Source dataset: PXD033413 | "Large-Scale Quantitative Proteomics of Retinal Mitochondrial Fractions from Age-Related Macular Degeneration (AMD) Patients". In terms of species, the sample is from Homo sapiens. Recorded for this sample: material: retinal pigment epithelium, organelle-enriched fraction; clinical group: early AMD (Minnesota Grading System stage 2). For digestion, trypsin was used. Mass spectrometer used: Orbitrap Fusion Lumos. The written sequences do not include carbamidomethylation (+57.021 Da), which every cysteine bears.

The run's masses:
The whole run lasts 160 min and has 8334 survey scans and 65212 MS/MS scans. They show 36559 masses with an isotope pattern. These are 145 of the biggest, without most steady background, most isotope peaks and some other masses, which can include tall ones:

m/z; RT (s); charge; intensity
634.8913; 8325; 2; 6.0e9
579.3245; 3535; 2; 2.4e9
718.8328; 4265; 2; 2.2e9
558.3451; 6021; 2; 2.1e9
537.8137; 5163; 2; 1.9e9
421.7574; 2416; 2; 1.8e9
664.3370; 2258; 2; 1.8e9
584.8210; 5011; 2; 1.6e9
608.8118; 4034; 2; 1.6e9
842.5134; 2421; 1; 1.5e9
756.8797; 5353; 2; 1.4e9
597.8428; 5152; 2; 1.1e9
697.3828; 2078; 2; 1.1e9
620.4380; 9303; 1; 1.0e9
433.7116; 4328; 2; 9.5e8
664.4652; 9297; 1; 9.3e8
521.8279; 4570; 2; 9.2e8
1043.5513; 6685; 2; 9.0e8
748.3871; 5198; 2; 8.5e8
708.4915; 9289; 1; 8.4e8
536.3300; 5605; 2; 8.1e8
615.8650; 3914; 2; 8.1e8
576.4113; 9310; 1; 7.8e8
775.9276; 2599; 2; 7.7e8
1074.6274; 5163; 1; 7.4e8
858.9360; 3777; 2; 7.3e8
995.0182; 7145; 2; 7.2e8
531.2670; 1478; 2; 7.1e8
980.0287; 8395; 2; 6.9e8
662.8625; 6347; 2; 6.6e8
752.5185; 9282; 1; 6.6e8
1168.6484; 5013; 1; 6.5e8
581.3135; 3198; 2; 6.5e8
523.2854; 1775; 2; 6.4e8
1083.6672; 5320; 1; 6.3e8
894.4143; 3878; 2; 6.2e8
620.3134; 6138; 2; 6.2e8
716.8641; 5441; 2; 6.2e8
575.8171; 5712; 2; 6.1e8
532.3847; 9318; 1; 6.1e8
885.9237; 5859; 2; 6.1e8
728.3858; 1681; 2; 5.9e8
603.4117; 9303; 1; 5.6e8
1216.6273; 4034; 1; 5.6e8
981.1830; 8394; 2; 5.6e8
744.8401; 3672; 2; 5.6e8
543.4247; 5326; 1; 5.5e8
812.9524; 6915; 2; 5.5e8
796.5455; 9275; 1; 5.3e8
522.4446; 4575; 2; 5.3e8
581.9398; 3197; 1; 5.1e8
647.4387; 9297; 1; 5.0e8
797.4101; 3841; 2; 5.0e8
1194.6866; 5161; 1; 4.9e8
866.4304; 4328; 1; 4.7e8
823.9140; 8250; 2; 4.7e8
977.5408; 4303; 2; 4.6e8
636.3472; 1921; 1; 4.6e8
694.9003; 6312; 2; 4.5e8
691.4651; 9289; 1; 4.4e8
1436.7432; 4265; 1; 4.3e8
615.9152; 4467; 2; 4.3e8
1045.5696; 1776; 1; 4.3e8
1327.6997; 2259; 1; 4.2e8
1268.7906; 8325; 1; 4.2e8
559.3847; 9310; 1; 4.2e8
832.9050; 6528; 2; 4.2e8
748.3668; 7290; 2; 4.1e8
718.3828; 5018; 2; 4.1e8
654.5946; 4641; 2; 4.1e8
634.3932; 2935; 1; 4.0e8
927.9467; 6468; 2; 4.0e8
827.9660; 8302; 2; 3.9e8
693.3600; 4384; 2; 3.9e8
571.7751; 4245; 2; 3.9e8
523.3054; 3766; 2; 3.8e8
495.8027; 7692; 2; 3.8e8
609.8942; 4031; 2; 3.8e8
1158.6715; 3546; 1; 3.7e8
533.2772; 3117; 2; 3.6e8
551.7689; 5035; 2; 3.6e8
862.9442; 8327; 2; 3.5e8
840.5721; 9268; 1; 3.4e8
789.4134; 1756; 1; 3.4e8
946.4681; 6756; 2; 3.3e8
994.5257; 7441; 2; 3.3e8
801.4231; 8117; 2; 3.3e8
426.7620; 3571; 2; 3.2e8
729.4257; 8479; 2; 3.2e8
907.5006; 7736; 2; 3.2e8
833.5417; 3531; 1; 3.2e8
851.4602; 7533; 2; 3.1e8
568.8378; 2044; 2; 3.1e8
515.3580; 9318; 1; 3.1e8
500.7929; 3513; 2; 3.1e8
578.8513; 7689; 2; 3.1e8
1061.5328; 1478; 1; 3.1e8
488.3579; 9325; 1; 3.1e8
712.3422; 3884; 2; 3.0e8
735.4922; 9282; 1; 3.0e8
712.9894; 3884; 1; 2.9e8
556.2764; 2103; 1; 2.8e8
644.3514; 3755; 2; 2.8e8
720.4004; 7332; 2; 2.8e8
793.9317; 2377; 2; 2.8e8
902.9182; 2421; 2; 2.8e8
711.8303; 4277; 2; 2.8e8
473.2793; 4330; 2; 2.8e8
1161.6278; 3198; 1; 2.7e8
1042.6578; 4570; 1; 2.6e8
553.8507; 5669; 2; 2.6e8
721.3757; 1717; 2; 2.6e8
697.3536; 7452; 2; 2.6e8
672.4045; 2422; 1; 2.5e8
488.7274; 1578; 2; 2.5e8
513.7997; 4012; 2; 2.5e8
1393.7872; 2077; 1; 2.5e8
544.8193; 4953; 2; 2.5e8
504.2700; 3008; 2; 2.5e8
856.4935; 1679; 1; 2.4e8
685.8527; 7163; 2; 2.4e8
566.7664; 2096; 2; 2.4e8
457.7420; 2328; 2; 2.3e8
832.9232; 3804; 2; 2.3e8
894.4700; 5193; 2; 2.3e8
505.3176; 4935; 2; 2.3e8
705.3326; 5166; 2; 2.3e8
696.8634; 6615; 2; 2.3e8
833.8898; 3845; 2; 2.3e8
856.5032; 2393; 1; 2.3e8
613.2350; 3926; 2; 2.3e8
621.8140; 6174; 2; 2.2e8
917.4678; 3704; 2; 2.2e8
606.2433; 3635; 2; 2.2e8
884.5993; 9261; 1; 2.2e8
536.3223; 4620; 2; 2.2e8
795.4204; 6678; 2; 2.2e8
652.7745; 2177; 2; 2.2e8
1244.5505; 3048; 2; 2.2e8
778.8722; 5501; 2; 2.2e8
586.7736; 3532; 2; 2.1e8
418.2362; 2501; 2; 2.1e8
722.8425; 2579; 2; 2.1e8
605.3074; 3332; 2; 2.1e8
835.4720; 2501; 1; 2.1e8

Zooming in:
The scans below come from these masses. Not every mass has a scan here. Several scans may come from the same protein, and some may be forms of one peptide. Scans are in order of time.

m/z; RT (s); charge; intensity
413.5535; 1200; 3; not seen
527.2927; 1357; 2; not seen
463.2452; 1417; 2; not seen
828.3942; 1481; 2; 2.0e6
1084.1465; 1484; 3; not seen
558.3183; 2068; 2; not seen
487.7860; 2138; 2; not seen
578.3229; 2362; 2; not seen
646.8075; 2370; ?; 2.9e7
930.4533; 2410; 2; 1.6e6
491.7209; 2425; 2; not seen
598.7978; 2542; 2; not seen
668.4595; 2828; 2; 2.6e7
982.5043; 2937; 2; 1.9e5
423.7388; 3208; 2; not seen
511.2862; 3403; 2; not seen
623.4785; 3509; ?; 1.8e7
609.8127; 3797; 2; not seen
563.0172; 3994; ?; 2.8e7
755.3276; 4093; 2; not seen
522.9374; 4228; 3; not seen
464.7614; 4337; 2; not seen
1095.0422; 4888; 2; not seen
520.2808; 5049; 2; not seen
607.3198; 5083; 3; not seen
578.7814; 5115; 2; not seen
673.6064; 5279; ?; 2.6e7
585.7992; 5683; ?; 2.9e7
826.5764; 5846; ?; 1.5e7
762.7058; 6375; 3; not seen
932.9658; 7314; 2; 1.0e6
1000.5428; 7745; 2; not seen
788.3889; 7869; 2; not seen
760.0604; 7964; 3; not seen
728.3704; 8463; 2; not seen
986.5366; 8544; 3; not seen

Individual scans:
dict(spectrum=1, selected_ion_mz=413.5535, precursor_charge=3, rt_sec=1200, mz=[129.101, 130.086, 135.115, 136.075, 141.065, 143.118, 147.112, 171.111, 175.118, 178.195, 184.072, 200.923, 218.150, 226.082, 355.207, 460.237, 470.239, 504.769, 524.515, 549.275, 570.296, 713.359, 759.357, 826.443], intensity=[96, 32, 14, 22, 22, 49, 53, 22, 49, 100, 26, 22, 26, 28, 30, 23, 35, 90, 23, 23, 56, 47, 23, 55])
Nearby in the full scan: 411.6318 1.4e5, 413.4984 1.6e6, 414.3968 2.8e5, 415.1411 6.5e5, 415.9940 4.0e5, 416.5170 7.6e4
Likeliest peptide: VANQLDKDHAK (0.99)
Annotated peaks: y1 at 147.11; y2 at 218.15; y3 at 355.21; y4 at 470.24; y6 at 713.36; y7 at 826.44; y10++ at 570.30; b2 at 171.11; y1-H2O at 129.10; y1-NH3 at 130.09; a2 at 143.12

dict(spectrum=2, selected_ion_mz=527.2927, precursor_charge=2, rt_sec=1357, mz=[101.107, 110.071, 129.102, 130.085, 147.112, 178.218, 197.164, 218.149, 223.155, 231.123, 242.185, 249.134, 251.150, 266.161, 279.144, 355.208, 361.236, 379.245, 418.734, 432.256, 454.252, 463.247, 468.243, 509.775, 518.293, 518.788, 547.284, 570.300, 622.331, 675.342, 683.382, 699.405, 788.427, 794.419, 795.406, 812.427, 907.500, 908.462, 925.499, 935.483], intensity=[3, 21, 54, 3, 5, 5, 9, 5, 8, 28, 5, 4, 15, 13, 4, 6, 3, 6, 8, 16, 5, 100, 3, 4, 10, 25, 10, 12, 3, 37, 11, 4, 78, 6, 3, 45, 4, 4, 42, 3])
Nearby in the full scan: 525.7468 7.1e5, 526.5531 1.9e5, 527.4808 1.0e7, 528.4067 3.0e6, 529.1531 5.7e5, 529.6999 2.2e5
Likeliest peptide: KHLQDLSGR (0.99)
Annotated peaks: y4 at 432.26; y5 at 547.28; y6 at 675.34; y7 at 788.43; y8++ at 463.25; b2 at 266.16; b3 at 379.25; b5 at 622.33; y8-NH3 at 908.46; b2-NH3 at 249.13; b3-H2O at 361.24; a1 at 101.11; parent-H2O++ at 518.29; internal HL-CO at 223.16; internal HL at 251.15; imm H at 110.07
Probably co-isolated: KIEISQHAK (2+), giving y1 at 147.11; y2 at 218.15; b2 at 242.19; y3 at 355.21; y5 at 570.30; y6 at 683.38; b6 at 699.41; y7 at 812.43; b8 at 907.50

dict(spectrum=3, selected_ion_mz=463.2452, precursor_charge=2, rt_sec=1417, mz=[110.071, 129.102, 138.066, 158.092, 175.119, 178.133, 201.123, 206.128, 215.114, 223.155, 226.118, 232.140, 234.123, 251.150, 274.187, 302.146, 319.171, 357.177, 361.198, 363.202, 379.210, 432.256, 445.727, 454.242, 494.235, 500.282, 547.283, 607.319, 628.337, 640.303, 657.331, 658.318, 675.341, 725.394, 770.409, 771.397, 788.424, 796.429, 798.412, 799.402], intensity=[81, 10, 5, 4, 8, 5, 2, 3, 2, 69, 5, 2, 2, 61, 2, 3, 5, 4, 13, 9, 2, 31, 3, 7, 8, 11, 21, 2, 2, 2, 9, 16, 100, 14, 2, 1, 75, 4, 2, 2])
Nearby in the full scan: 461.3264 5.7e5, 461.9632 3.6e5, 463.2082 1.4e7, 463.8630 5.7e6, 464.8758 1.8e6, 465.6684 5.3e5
Compared with scan 2, this peptide measures about 128.09 Da lighter. The peaks in common include scan 2's y4, y5, y6 and y7. Moved by the same mass: that scan's b3 to 251.15 (b2 here), b5 to 494.24 (b4 here).
Likeliest peptide: HLQDLSGR (0.99)
Annotated peaks: y1 at 175.12; y2 at 232.14; y3 at 319.17; y4 at 432.26; y5 at 547.28; y6 at 675.34; y7 at 788.42; b2 at 251.15; b3 at 379.21; b4 at 494.24; b5 at 607.32; y1-NH3 at 158.09; y2-NH3 at 215.11; y3-NH3 at 302.15; y6-H2O at 657.33; y6-NH3 at 658.32; y7-H2O at 770.41; y7-NH3 at 771.40; b3-H2O at 361.20; a2 at 223.16; parent-H2O++ at 454.24; internal LS at 201.12; internal LQD at 357.18; imm H at 110.07
Probably co-isolated: KAPQPEVR (2+), giving y2 at 274.19; y4 at 500.28; y5 at 628.34; y6 at 725.39; y7 at 796.43

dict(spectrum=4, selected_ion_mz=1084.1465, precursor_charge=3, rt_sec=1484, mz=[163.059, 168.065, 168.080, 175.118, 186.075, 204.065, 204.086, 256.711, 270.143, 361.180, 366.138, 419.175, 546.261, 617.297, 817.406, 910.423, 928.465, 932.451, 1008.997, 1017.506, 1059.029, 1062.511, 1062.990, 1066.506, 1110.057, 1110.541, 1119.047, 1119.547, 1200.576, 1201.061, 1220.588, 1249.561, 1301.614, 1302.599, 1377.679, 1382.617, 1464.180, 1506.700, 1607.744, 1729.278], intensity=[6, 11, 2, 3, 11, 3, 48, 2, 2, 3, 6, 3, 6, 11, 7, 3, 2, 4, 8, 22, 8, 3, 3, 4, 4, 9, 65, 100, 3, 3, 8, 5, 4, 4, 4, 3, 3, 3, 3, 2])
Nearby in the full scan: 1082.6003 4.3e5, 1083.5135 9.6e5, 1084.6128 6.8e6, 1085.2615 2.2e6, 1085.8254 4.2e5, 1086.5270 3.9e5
Likeliest peptide: ISSLQTTEKN[Glycan:HexNAc2Hex5]DTVAGQGER (0.90)
Annotated peaks: y1 at 175.12; y3 at 361.18; y5 at 546.26; y6 at 617.30; y8 at 817.41; y9 at 932.45; b3-H2O at 270.14; b11-NH3 at 1200.58; b12-NH3 at 1301.61; HexNAc-2H2O oxonium at 168.07; HexNAc-H2O oxonium at 186.08; HexNAc oxonium at 204.09; HexHexNAc oxonium at 366.14; Y0++ at 1017.51; Y1++ at 1119.05; Y2++ at 1220.59; Y4++ at 1382.62; Y1++ 13C at 1119.55

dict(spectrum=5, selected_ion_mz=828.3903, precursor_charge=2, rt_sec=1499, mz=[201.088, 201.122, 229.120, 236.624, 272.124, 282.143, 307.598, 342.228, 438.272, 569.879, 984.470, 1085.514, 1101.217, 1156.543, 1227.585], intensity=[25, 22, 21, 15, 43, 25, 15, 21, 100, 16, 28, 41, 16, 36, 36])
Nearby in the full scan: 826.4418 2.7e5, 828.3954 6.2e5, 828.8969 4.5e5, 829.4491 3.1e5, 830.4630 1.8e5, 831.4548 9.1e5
Likeliest peptide: EVAEAATGEDASSPPPK (0.90)
Annotated peaks: y4 at 438.27; y10 at 984.47; y11 at 1085.51; y12 at 1156.54; y13 at 1227.59; b2 at 229.12; b3-H2O at 282.14; a2 at 201.12; internal AE at 201.09; internal AEA at 272.12

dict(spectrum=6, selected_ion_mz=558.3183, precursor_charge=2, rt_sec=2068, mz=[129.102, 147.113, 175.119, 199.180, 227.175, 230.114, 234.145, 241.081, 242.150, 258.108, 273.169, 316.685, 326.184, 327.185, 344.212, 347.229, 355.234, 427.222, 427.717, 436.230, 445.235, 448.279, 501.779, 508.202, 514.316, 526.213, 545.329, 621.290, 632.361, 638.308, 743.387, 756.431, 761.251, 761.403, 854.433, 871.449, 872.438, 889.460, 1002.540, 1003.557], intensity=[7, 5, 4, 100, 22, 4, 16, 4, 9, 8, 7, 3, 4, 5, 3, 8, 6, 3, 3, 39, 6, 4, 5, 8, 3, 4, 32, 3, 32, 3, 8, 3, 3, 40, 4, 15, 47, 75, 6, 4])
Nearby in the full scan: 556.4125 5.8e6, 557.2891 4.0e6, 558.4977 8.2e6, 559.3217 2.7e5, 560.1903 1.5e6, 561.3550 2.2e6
Likeliest peptide: LIQESPTLSK (0.99)
Annotated peaks: y1 at 147.11; y2 at 234.15; y3 at 347.23; y4 at 448.28; y5 at 545.33; y5++ at 273.17; y6 at 632.36; y6++ at 316.69; y7 at 761.40; y8 at 889.46; y8++ at 445.24; y9 at 1002.54; y9++ at 501.78; b2 at 227.18; b3 at 355.23; y1-H2O at 129.10; y7-H2O at 743.39; y8-H2O at 871.45; y8-NH3 at 872.44; y8-H2O++ at 436.23; a2 at 199.18; internal QE-CO at 230.11; internal IQ at 242.15; internal QE at 258.11

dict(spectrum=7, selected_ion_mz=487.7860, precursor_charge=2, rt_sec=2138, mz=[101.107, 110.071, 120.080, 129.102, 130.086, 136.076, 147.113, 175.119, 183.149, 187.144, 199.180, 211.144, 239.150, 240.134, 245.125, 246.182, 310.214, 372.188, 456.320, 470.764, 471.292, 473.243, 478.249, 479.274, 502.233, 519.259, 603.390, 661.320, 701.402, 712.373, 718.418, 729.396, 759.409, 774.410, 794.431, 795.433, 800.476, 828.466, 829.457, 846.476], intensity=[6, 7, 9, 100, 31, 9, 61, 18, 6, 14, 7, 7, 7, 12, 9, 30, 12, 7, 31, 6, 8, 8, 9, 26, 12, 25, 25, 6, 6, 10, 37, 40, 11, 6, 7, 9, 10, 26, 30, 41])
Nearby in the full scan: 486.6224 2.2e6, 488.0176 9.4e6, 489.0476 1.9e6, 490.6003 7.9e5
Likeliest peptide: KQDFPLVK (0.99)
Annotated peaks: y1 at 147.11; y2 at 246.18; y4 at 456.32; y5 at 603.39; y6 at 718.42; y7 at 846.48; b3 at 372.19; b4 at 519.26; b6 at 729.40; b7 at 828.47; y1-H2O at 129.10; y1-NH3 at 130.09; y7-NH3 at 829.46; b2-H2O at 239.15; b2-NH3 at 240.13; b4-NH3 at 502.23; b6-NH3 at 712.37; a1 at 101.11; a6 at 701.40; a7 at 800.48; parent-NH3++ at 479.27; internal PL-CO at 183.15; internal PL at 211.14; internal PLV at 310.21; internal DFPL at 473.24; imm F at 120.08

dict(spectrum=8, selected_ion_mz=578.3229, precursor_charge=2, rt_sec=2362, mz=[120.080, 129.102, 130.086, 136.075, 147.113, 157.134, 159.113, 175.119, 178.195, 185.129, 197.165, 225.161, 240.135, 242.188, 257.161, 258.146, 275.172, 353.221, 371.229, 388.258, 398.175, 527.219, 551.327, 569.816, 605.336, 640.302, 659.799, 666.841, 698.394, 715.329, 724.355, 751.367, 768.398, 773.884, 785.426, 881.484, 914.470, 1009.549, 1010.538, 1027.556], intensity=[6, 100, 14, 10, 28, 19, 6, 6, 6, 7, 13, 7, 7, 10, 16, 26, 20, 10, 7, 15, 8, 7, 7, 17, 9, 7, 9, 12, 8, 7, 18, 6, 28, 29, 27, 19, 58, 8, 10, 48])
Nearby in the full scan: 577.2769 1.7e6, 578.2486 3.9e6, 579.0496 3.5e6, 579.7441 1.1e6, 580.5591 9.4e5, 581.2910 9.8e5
Likeliest peptide: KLESFYIQK (0.99)
Annotated peaks: y1 at 147.11; y2 at 275.17; y3 at 388.26; y4 at 551.33; y5 at 698.39; y6 at 785.43; y7 at 914.47; y8 at 1027.56; b2 at 242.19; b3 at 371.23; b5 at 605.34; b6 at 768.40; b7 at 881.48; b8 at 1009.55; y1-H2O at 129.10; y1-NH3 at 130.09; y2-H2O at 257.16; y2-NH3 at 258.15; y8-NH3 at 1010.54; b2-NH3 at 225.16; b3-H2O at 353.22; b6-NH3 at 751.37; parent-NH3++ at 569.82; internal SFY at 398.18; internal ESFY at 527.22; imm F at 120.08; imm Y at 136.08

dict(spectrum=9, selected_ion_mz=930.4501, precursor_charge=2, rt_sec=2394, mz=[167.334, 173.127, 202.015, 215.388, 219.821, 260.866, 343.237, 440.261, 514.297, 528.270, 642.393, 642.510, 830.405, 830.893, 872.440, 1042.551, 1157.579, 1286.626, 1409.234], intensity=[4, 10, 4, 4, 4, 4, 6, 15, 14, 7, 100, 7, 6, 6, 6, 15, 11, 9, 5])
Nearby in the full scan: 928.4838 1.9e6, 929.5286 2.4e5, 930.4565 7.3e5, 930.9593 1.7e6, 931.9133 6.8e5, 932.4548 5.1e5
Likeliest peptide: SLSGTQEDGLDDPRLEK (0.90)
Annotated peaks: y5 at 642.39; y7 at 872.44; y9 at 1042.55; y10 at 1157.58; y11 at 1286.63; y15++ at 830.41; a2 at 173.13

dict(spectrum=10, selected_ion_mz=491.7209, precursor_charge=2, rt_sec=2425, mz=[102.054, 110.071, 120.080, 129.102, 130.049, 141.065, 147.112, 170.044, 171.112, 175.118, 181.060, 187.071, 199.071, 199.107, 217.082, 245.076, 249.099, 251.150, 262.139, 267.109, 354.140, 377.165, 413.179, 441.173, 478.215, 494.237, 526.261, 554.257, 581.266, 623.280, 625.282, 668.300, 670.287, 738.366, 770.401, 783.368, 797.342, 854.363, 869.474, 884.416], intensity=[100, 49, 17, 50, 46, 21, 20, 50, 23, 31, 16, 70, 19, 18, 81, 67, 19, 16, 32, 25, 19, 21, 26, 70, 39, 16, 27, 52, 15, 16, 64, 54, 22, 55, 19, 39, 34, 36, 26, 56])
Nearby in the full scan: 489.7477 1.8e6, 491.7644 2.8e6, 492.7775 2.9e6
Likeliest peptide: DELFTDDK (0.99)
Annotated peaks: y1 at 147.11; y2 at 262.14; y3 at 377.17; y4 at 478.22; y5 at 625.28; y6 at 738.37; b2 at 245.08; y1-H2O at 129.10; a2 at 217.08; imm E at 102.05; imm F at 120.08

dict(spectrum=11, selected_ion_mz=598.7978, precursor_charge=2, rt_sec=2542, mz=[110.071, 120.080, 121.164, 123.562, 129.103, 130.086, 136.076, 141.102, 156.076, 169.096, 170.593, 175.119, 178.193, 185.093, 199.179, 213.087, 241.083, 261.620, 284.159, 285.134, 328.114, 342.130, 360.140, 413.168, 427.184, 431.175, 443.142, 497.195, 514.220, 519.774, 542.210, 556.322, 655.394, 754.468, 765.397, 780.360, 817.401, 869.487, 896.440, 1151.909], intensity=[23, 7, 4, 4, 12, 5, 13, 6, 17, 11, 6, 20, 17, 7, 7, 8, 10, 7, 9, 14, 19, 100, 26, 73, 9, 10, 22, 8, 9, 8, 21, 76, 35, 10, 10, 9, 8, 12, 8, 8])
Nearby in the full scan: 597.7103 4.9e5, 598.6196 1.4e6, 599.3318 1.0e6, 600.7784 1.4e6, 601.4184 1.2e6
Likeliest peptide: DPDDVVPVGQR (0.99)
Annotated peaks: y1 at 175.12; y5 at 556.32; y6 at 655.39; y7 at 754.47; y8 at 869.49; b2 at 213.09; b3 at 328.11; b4 at 443.14; b5 at 542.21; a2 at 185.09; internal PDDV at 427.18

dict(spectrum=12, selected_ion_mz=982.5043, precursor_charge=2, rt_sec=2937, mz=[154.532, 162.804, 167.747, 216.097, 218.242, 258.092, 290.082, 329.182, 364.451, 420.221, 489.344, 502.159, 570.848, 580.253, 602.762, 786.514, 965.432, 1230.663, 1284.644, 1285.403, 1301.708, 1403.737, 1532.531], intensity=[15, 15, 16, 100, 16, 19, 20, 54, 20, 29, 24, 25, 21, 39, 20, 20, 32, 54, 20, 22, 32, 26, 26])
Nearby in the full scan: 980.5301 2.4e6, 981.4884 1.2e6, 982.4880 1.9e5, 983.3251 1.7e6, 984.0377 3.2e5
Likeliest peptide: QSLNM[Oxidation]AAVGITENVKGDAK picked at isotope +2 (0.50)
Annotated peaks: y12 at 1230.66; y13 at 1301.71; b2 at 216.10; b3 at 329.18

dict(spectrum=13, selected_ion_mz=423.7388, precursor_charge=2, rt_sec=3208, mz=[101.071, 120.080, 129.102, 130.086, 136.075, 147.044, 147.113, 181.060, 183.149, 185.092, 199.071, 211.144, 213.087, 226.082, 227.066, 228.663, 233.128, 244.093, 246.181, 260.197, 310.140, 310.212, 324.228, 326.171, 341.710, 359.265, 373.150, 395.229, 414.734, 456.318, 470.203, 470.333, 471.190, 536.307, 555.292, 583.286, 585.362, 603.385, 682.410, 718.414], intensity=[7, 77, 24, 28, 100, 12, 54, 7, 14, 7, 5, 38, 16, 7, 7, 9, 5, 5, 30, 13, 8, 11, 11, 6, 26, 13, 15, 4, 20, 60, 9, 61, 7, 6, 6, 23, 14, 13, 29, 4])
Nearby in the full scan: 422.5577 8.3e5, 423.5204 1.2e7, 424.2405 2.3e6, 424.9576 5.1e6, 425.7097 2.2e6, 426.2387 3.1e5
Against scan 7, this peptide measures about 128.09 Da lighter. Shared peaks include scan 7's y1, y2, y4, y5 and y6. Moved by the same mass: that scan's b3 to 244.09 (b2 here).
Likeliest peptide: QDFPLVK (0.99)
Annotated peaks: y1 at 147.11; y2 at 246.18; y3 at 359.27; y4 at 456.32; y4++ at 228.66; y5 at 603.39; y6 at 718.41; b2 at 244.09; y1-H2O at 129.10; y1-NH3 at 130.09; b2-H2O at 226.08; b2-NH3 at 227.07; b3-H2O at 373.15; b4-H2O at 470.20; b4-NH3 at 471.19; b5-H2O at 583.29; a1 at 101.07; parent-H2O++ at 414.73; internal PL-CO at 183.15; internal PL at 211.14; internal PLV at 310.21; imm F at 120.08

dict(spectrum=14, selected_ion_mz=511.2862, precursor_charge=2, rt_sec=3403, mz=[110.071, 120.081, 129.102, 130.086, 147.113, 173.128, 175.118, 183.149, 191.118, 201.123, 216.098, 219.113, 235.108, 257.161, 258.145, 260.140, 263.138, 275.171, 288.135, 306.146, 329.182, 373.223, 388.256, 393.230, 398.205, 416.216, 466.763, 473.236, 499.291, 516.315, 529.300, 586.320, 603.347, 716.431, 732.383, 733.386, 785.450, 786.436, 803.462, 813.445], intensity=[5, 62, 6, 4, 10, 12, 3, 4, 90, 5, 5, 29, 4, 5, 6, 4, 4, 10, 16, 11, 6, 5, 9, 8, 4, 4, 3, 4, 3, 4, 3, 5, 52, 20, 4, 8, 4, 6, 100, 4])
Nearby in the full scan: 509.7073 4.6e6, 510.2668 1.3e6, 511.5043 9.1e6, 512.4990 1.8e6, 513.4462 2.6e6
Likeliest peptide: AFSISQLQK (0.99)
Annotated peaks: y1 at 147.11; y2 at 275.17; y3 at 388.26; y4 at 516.32; y5 at 603.35; y6 at 716.43; y7 at 803.46; b2 at 219.11; b3 at 306.15; y1-H2O at 129.10; y1-NH3 at 130.09; y2-H2O at 257.16; y2-NH3 at 258.15; y4-NH3 at 499.29; y5-NH3 at 586.32; y7-H2O at 785.45; y7-NH3 at 786.44; y7-H2O++ at 393.23; y8-H2O++ at 466.76; b3-H2O at 288.14; a2 at 191.12; internal SI-CO at 173.13; internal SI at 201.12; internal SQ at 216.10; internal FS at 235.11; internal ISQ at 329.18; internal SISQ at 416.22; imm F at 120.08

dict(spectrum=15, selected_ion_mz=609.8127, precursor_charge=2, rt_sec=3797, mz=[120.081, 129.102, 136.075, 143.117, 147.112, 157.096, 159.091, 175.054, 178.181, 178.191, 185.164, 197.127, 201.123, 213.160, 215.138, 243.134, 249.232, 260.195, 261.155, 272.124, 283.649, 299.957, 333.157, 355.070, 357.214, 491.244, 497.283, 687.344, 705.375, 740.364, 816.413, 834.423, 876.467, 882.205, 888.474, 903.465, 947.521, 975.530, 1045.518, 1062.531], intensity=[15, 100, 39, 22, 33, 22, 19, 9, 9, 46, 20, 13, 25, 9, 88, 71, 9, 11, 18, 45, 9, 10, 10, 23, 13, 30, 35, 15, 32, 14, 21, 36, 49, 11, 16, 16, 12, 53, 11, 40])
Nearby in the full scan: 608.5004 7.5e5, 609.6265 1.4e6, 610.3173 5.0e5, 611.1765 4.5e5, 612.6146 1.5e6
Likeliest peptide: GVDLETLTENK (0.99)
Annotated peaks: y1 at 147.11; y2 at 261.16; y4 at 491.24; y6 at 705.38; y7 at 834.42; y9 at 1062.53; b2 at 157.10; b3 at 272.12; y7-H2O at 816.41; a2 at 129.10

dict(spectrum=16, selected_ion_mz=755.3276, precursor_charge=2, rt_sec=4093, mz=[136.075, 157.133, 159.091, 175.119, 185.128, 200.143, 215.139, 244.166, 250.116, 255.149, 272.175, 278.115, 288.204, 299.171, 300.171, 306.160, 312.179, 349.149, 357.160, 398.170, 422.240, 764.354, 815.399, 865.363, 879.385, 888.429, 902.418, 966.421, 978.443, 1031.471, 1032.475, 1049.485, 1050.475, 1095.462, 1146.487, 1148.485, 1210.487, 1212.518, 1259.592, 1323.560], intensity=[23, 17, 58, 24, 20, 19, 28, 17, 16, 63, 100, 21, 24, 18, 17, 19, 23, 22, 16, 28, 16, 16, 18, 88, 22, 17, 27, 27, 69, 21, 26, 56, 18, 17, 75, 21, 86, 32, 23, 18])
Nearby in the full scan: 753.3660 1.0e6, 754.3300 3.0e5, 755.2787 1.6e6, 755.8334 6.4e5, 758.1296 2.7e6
Likeliest peptide: WLDESDAEM[Oxidation]ELR (0.99)
Annotated peaks: y1 at 175.12; y2 at 288.20; y6 at 764.35; y7 at 879.39; y8 at 966.42; y9 at 1095.46; y10 at 1210.49; y11 at 1323.56; b2 at 300.17; y8-CH4SO at 902.42; y10-CH4SO at 1146.49; a2 at 272.18; imm W at 159.09

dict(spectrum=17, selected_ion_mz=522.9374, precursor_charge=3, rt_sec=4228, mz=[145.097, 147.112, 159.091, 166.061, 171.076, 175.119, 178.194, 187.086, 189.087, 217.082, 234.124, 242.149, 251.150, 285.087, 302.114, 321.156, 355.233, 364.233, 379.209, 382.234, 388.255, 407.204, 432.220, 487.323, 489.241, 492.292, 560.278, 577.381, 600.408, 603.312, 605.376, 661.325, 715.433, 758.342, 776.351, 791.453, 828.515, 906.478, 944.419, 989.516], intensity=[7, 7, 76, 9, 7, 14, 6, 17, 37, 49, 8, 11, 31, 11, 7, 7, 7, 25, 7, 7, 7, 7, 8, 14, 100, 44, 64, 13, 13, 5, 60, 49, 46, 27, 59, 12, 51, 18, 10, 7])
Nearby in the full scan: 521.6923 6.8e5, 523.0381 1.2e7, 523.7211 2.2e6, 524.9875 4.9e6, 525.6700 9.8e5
Likeliest peptide: IHLQLWDTAGQER (0.99)
Annotated peaks: y1 at 175.12; y3 at 432.22; y4 at 489.24; y5 at 560.28; y6 at 661.33; y7 at 776.35; b2 at 251.15; b3 at 364.23; b4 at 492.29; b5 at 605.38; b6 at 791.45; b7 at 906.48; y7-H2O at 758.34; y8-H2O at 944.42; b8-H2O at 989.52; a5 at 577.38; internal LQ at 242.15; internal WD at 302.11; internal LQL at 355.23; internal HLQ at 379.21; imm W at 159.09
Probably co-isolated: SEIDLVQIK (2+), giving y1 at 147.11; b2 at 217.08; y3 at 388.26; y4 at 487.32; y5 at 600.41; y6 at 715.43; y7 at 828.52

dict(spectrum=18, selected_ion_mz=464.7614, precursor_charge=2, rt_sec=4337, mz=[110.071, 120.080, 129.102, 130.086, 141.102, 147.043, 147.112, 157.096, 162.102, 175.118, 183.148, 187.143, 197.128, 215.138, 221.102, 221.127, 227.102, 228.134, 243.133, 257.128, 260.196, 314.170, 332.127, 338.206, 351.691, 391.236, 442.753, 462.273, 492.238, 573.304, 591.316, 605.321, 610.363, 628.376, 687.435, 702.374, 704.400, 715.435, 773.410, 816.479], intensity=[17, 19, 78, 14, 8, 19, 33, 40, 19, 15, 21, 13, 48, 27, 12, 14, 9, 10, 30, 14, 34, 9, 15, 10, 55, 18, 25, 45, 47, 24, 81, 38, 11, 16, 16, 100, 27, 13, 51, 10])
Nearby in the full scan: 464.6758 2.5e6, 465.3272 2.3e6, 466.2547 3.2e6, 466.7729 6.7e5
Likeliest peptide: [Glu->pyro-Glu]-EIIEAMLK (0.75)
Annotated peaks: y1 at 147.11; y2 at 260.20; y3 at 391.24; y4 at 462.27; y5 at 591.32; y6 at 704.40; b3 at 338.21; y1-H2O at 129.10; y1-NH3 at 130.09; y5-H2O at 573.30; a2 at 197.13; internal IEA at 314.17; internal EAM at 332.13

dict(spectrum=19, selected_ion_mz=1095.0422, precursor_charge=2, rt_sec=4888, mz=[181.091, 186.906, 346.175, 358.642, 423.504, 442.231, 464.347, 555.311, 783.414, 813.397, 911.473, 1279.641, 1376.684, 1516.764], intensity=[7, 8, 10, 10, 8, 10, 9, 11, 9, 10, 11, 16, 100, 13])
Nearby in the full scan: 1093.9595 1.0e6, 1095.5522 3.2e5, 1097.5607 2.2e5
Likeliest peptide: EEPSSGLLPPPSSPMPSPTPGK (0.60)
Annotated peaks: y9 at 911.47; y13 at 1279.64; y14 at 1376.68; b8 at 813.40; internal PSSGL at 442.23; internal PSSGLL at 555.31

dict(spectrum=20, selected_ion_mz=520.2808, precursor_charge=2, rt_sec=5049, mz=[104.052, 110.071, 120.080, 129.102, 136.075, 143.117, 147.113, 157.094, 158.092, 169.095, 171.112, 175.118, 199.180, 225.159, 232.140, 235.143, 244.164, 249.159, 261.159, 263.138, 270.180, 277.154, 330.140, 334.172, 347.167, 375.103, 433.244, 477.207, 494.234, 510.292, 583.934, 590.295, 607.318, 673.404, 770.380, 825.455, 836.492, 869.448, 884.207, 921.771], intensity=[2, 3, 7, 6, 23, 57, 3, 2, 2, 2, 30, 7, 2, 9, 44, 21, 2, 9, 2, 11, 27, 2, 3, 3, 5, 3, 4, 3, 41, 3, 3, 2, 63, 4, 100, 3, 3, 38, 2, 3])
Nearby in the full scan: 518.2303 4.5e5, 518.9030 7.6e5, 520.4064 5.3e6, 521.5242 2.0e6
Likeliest peptide: GIVYIFN[Deamidated]GR (0.99)
Annotated peaks: y1 at 175.12; y2 at 232.14; y3 at 347.17; y4 at 494.23; y5 at 607.32; y6 at 770.38; y7 at 869.45; b2 at 171.11; b3 at 270.18; b4 at 433.24; y1-NH3 at 158.09; y3-NH3 at 330.14; y4-NH3 at 477.21; y5-NH3 at 590.30; a2 at 143.12; internal VY-CO at 235.14; internal YI-CO at 249.16; internal IF at 261.16; internal VY at 263.14; internal YI at 277.15; imm F at 120.08; imm Y at 136.08

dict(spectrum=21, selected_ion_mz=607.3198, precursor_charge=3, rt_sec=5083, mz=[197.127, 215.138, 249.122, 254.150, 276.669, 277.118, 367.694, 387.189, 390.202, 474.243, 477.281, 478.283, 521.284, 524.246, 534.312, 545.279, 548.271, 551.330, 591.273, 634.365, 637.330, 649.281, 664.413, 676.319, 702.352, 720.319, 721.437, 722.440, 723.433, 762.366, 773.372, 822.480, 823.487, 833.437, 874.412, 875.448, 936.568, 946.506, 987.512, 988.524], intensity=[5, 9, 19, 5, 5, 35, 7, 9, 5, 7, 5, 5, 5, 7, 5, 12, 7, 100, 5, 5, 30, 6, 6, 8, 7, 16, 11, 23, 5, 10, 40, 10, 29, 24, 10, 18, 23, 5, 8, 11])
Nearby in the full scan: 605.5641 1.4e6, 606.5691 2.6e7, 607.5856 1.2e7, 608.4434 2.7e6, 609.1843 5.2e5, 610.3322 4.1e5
Likeliest peptide: HSEGLLPVITPMAGNQR (0.99)
Annotated peaks: y4 at 474.24; y5 at 545.28; y6 at 676.32; y7 at 773.37; y7++ at 387.19; y8 at 874.41; y9 at 987.51; b5 at 524.25; b6 at 637.33; b7++ at 367.69
Probably co-isolated: KFEEDLLLLEDQNSK (3+), giving y5 at 591.27; b5 at 649.28; y6 at 720.32; b6 at 762.37; b7 at 875.45

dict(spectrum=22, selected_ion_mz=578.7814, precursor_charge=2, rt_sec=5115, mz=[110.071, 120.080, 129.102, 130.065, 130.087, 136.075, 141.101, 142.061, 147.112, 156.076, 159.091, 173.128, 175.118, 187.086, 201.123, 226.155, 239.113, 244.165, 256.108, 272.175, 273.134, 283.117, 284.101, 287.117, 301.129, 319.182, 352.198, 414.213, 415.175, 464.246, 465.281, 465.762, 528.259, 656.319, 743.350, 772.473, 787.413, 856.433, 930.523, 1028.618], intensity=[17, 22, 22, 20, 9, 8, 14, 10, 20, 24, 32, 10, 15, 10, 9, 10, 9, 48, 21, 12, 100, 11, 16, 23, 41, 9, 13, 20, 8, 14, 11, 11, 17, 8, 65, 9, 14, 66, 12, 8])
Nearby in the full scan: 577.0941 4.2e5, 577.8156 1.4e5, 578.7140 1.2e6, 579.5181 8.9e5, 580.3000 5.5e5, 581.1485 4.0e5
Likeliest peptide: NWISQLQMH (0.99)
Annotated peaks: y1 at 156.08; y2 at 287.12; y3 at 415.18; y4 at 528.26; y5 at 656.32; y6 at 743.35; y7 at 856.43; b2 at 301.13; b3 at 414.21; b2-H2O at 283.12; b2-NH3 at 284.10; a2 at 273.13; internal IS-CO at 173.13; internal IS at 201.12; imm H at 110.07; imm W at 159.09

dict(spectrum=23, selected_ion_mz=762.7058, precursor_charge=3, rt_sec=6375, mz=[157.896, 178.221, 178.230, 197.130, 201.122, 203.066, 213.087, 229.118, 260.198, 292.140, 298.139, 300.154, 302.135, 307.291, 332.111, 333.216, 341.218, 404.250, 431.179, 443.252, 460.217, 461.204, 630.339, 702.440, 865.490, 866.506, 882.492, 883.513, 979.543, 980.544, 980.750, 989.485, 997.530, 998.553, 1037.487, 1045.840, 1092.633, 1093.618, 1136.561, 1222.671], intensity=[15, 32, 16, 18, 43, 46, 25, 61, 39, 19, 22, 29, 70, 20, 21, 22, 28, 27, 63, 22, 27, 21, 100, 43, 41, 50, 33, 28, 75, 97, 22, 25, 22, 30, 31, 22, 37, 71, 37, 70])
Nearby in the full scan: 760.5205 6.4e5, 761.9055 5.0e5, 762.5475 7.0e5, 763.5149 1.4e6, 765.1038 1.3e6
Likeliest peptide: unknown
Seems to contain ions of: SDVEINYSLIEIK (2+), giving b2 at 203.07; y2 at 260.20; b3 at 302.14; b4 at 431.18; y6 at 702.44; y8 at 979.54; y9 at 1092.63

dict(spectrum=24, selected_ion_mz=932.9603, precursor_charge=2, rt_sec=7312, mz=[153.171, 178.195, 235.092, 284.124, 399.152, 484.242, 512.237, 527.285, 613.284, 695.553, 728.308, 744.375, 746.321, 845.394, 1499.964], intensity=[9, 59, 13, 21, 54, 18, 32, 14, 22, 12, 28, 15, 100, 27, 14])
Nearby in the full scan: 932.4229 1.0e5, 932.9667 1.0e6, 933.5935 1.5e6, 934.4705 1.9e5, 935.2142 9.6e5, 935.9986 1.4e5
Likeliest peptide: GSITSVQAIYVPADDLTD (0.60)
Annotated peaks: y2 at 235.09; y7 at 746.32; y8 at 845.39; b8 at 744.38; y7-H2O at 728.31; b6-H2O at 527.29; internal PAD at 284.12; internal PADD at 399.15; internal PADDL at 512.24; internal PADDLT at 613.28

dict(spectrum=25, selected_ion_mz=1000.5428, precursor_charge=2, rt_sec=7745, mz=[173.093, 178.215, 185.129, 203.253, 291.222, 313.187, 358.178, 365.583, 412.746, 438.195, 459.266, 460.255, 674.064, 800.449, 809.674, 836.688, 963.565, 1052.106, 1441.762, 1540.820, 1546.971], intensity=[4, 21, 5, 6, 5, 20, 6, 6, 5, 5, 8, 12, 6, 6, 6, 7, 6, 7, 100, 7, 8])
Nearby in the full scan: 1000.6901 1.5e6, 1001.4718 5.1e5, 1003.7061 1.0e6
Likeliest peptide: ALQFVPETQVSLLDNGLR (0.90)
Annotated peaks: y4 at 459.27; y13 at 1441.76; y14 at 1540.82; b2 at 185.13; b3 at 313.19; b4 at 460.26

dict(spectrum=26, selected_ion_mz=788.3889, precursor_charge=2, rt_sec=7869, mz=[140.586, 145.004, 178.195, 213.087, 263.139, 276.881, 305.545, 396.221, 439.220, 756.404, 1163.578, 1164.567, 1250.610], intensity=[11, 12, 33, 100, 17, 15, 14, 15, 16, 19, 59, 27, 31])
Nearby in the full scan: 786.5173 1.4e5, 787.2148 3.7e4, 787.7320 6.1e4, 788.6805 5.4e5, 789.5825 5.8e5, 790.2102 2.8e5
Likeliest peptide: PDISPYFGLFYEK (0.90)
Annotated peaks: y3 at 439.22; y6 at 756.40; y9 at 1163.58; y10 at 1250.61; b2 at 213.09

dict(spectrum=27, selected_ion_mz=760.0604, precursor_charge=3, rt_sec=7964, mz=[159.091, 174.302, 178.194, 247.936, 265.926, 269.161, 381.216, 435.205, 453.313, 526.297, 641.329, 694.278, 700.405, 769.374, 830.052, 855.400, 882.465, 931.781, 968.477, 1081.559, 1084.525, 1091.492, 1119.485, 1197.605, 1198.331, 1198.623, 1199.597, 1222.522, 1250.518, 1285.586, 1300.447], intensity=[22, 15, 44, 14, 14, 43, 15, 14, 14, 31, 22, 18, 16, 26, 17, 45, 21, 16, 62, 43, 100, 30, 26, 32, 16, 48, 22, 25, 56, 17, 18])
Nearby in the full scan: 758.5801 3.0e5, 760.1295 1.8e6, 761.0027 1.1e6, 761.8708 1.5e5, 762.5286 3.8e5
Likeliest peptide: N[Deamidated]GWKPVGDLLIDSLQDHIEK (0.85)
Annotated peaks: y4 at 526.30; y5 at 641.33; y6 at 769.37; y7 at 882.47; y9 at 1084.53; y10 at 1197.61; b8 at 855.40; b9 at 968.48; b10 at 1081.56; imm W at 159.09

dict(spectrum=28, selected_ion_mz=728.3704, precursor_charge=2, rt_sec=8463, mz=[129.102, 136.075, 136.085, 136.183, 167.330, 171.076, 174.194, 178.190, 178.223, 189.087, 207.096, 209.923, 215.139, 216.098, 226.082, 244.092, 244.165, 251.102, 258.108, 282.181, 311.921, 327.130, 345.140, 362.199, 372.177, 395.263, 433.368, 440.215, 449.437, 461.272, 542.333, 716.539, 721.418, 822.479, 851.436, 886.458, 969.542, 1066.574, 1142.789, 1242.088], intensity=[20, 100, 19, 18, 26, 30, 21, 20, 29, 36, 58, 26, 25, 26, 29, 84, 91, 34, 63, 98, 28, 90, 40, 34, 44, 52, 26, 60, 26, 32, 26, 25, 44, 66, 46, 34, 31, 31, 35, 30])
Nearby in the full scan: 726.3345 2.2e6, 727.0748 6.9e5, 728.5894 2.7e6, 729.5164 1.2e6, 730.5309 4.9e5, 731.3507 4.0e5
Likeliest peptide: unassigned

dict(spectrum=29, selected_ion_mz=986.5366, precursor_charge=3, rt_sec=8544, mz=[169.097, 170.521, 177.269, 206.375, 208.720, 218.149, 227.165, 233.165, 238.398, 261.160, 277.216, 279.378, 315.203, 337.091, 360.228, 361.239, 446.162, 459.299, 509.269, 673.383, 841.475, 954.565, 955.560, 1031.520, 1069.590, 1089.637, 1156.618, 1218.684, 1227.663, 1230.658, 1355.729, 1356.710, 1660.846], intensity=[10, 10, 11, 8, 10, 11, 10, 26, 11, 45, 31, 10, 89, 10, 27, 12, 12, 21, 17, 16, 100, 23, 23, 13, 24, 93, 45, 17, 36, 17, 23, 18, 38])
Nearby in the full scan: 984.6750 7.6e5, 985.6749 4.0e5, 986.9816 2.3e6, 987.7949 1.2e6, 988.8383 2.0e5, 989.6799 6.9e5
Likeliest peptide: FLVVLNFGDVGLSAGLQASDLPASASLPAK (0.90)
Annotated peaks: y2 at 218.15; y3 at 315.20; y7 at 673.38; y9 at 841.48; y10 at 954.57; y11 at 1069.59; y12 at 1156.62; y13 at 1227.66; y14 at 1355.73; b2 at 261.16; b3 at 360.23; b4 at 459.30; a2 at 233.17; internal PA at 169.10; y10 13C at 955.56

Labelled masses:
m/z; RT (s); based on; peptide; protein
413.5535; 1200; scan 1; VANQLDKDHAK; MTSS1
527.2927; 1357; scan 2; KHLQDLSGR; LRPAP1
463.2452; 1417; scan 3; HLQDLSGR; LRPAP1
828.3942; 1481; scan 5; EVAEAATGEDASSPPPK; VAT1
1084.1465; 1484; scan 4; ISSLQTTEKN[Glycan:HexNAc2Hex5]DTVAGQGER; ITGAV
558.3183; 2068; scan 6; LIQESPTLSK; LPCAT3
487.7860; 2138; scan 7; KQDFPLVK; ATP6V1E1
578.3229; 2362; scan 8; KLESFYIQK; HEXB
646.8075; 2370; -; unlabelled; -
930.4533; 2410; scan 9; SLSGTQEDGLDDPRLEK; LRPAP1
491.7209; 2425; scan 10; DELFTDDK; CPT2
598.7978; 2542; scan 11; DPDDVVPVGQR; ITM2B
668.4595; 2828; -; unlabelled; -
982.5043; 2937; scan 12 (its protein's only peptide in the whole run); QSLNM[Oxidation]AAVGITENVKGDAK picked at isotope +2 (only a guess); MCF2L, if the peptide is right (rests on one peptide)
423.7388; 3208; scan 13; QDFPLVK; ATP6V1E1
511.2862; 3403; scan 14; AFSISQLQK; CYP7B1
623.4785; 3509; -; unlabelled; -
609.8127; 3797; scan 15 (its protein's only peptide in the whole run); GVDLETLTENK; SASH1 (rests on one peptide)
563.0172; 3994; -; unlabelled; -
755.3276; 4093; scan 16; WLDESDAEM[Oxidation]ELR; HACD3
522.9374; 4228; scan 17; IHLQLWDTAGQER; RAB27A
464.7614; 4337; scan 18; [Glu->pyro-Glu]-EIIEAMLK (uncertain); SCARB2, if the peptide is right
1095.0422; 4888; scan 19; EEPSSGLLPPPSSPMPSPTPGK (uncertain); MAP4, if the peptide is right
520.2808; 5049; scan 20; GIVYIFN[Deamidated]GR; ITGAV
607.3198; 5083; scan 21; HSEGLLPVITPMAGNQR; SLC38A3
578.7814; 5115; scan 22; NWISQLQMH; RAB27A
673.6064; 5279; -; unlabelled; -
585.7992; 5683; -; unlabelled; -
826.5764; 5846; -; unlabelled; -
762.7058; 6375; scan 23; unlabelled; -
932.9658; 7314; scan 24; GSITSVQAIYVPADDLTD (uncertain); ATP5F1B, if the peptide is right
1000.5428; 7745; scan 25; ALQFVPETQVSLLDNGLR; UQCRC1
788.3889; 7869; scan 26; PDISPYFGLFYEK; SCARB2
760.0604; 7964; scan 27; N[Deamidated]GWKPVGDLLIDSLQDHIEK; UTRN
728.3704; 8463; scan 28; unlabelled; -
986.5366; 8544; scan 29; FLVVLNFGDVGLSAGLQASDLPASASLPAK; SLC3A2

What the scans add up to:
- Scans 2, 3 and 9: 3 peptides of Alpha-2-macroglobulin receptor-associated protein (LRPAP1, P30533). These scans cover residues 137-153 and 340-348 of its 357 residues.
- Scans 4 and 20: 2 peptides of Integrin alpha-V (ITGAV, P06756). These scans cover residues 401-409 and 865-883 of its 1048 residues.
- Scans 7 and 13: 2 peptides of V-type proton ATPase subunit E 1 (ATP6V1E1, P36543). These scans cover residues 138-145 of its 226 residues.
- Scans 17 and 22: 2 peptides of Ras-related protein Rab-27A (RAB27A, P51159). These scans cover residues 68-80 and 112-120 of its 221 residues.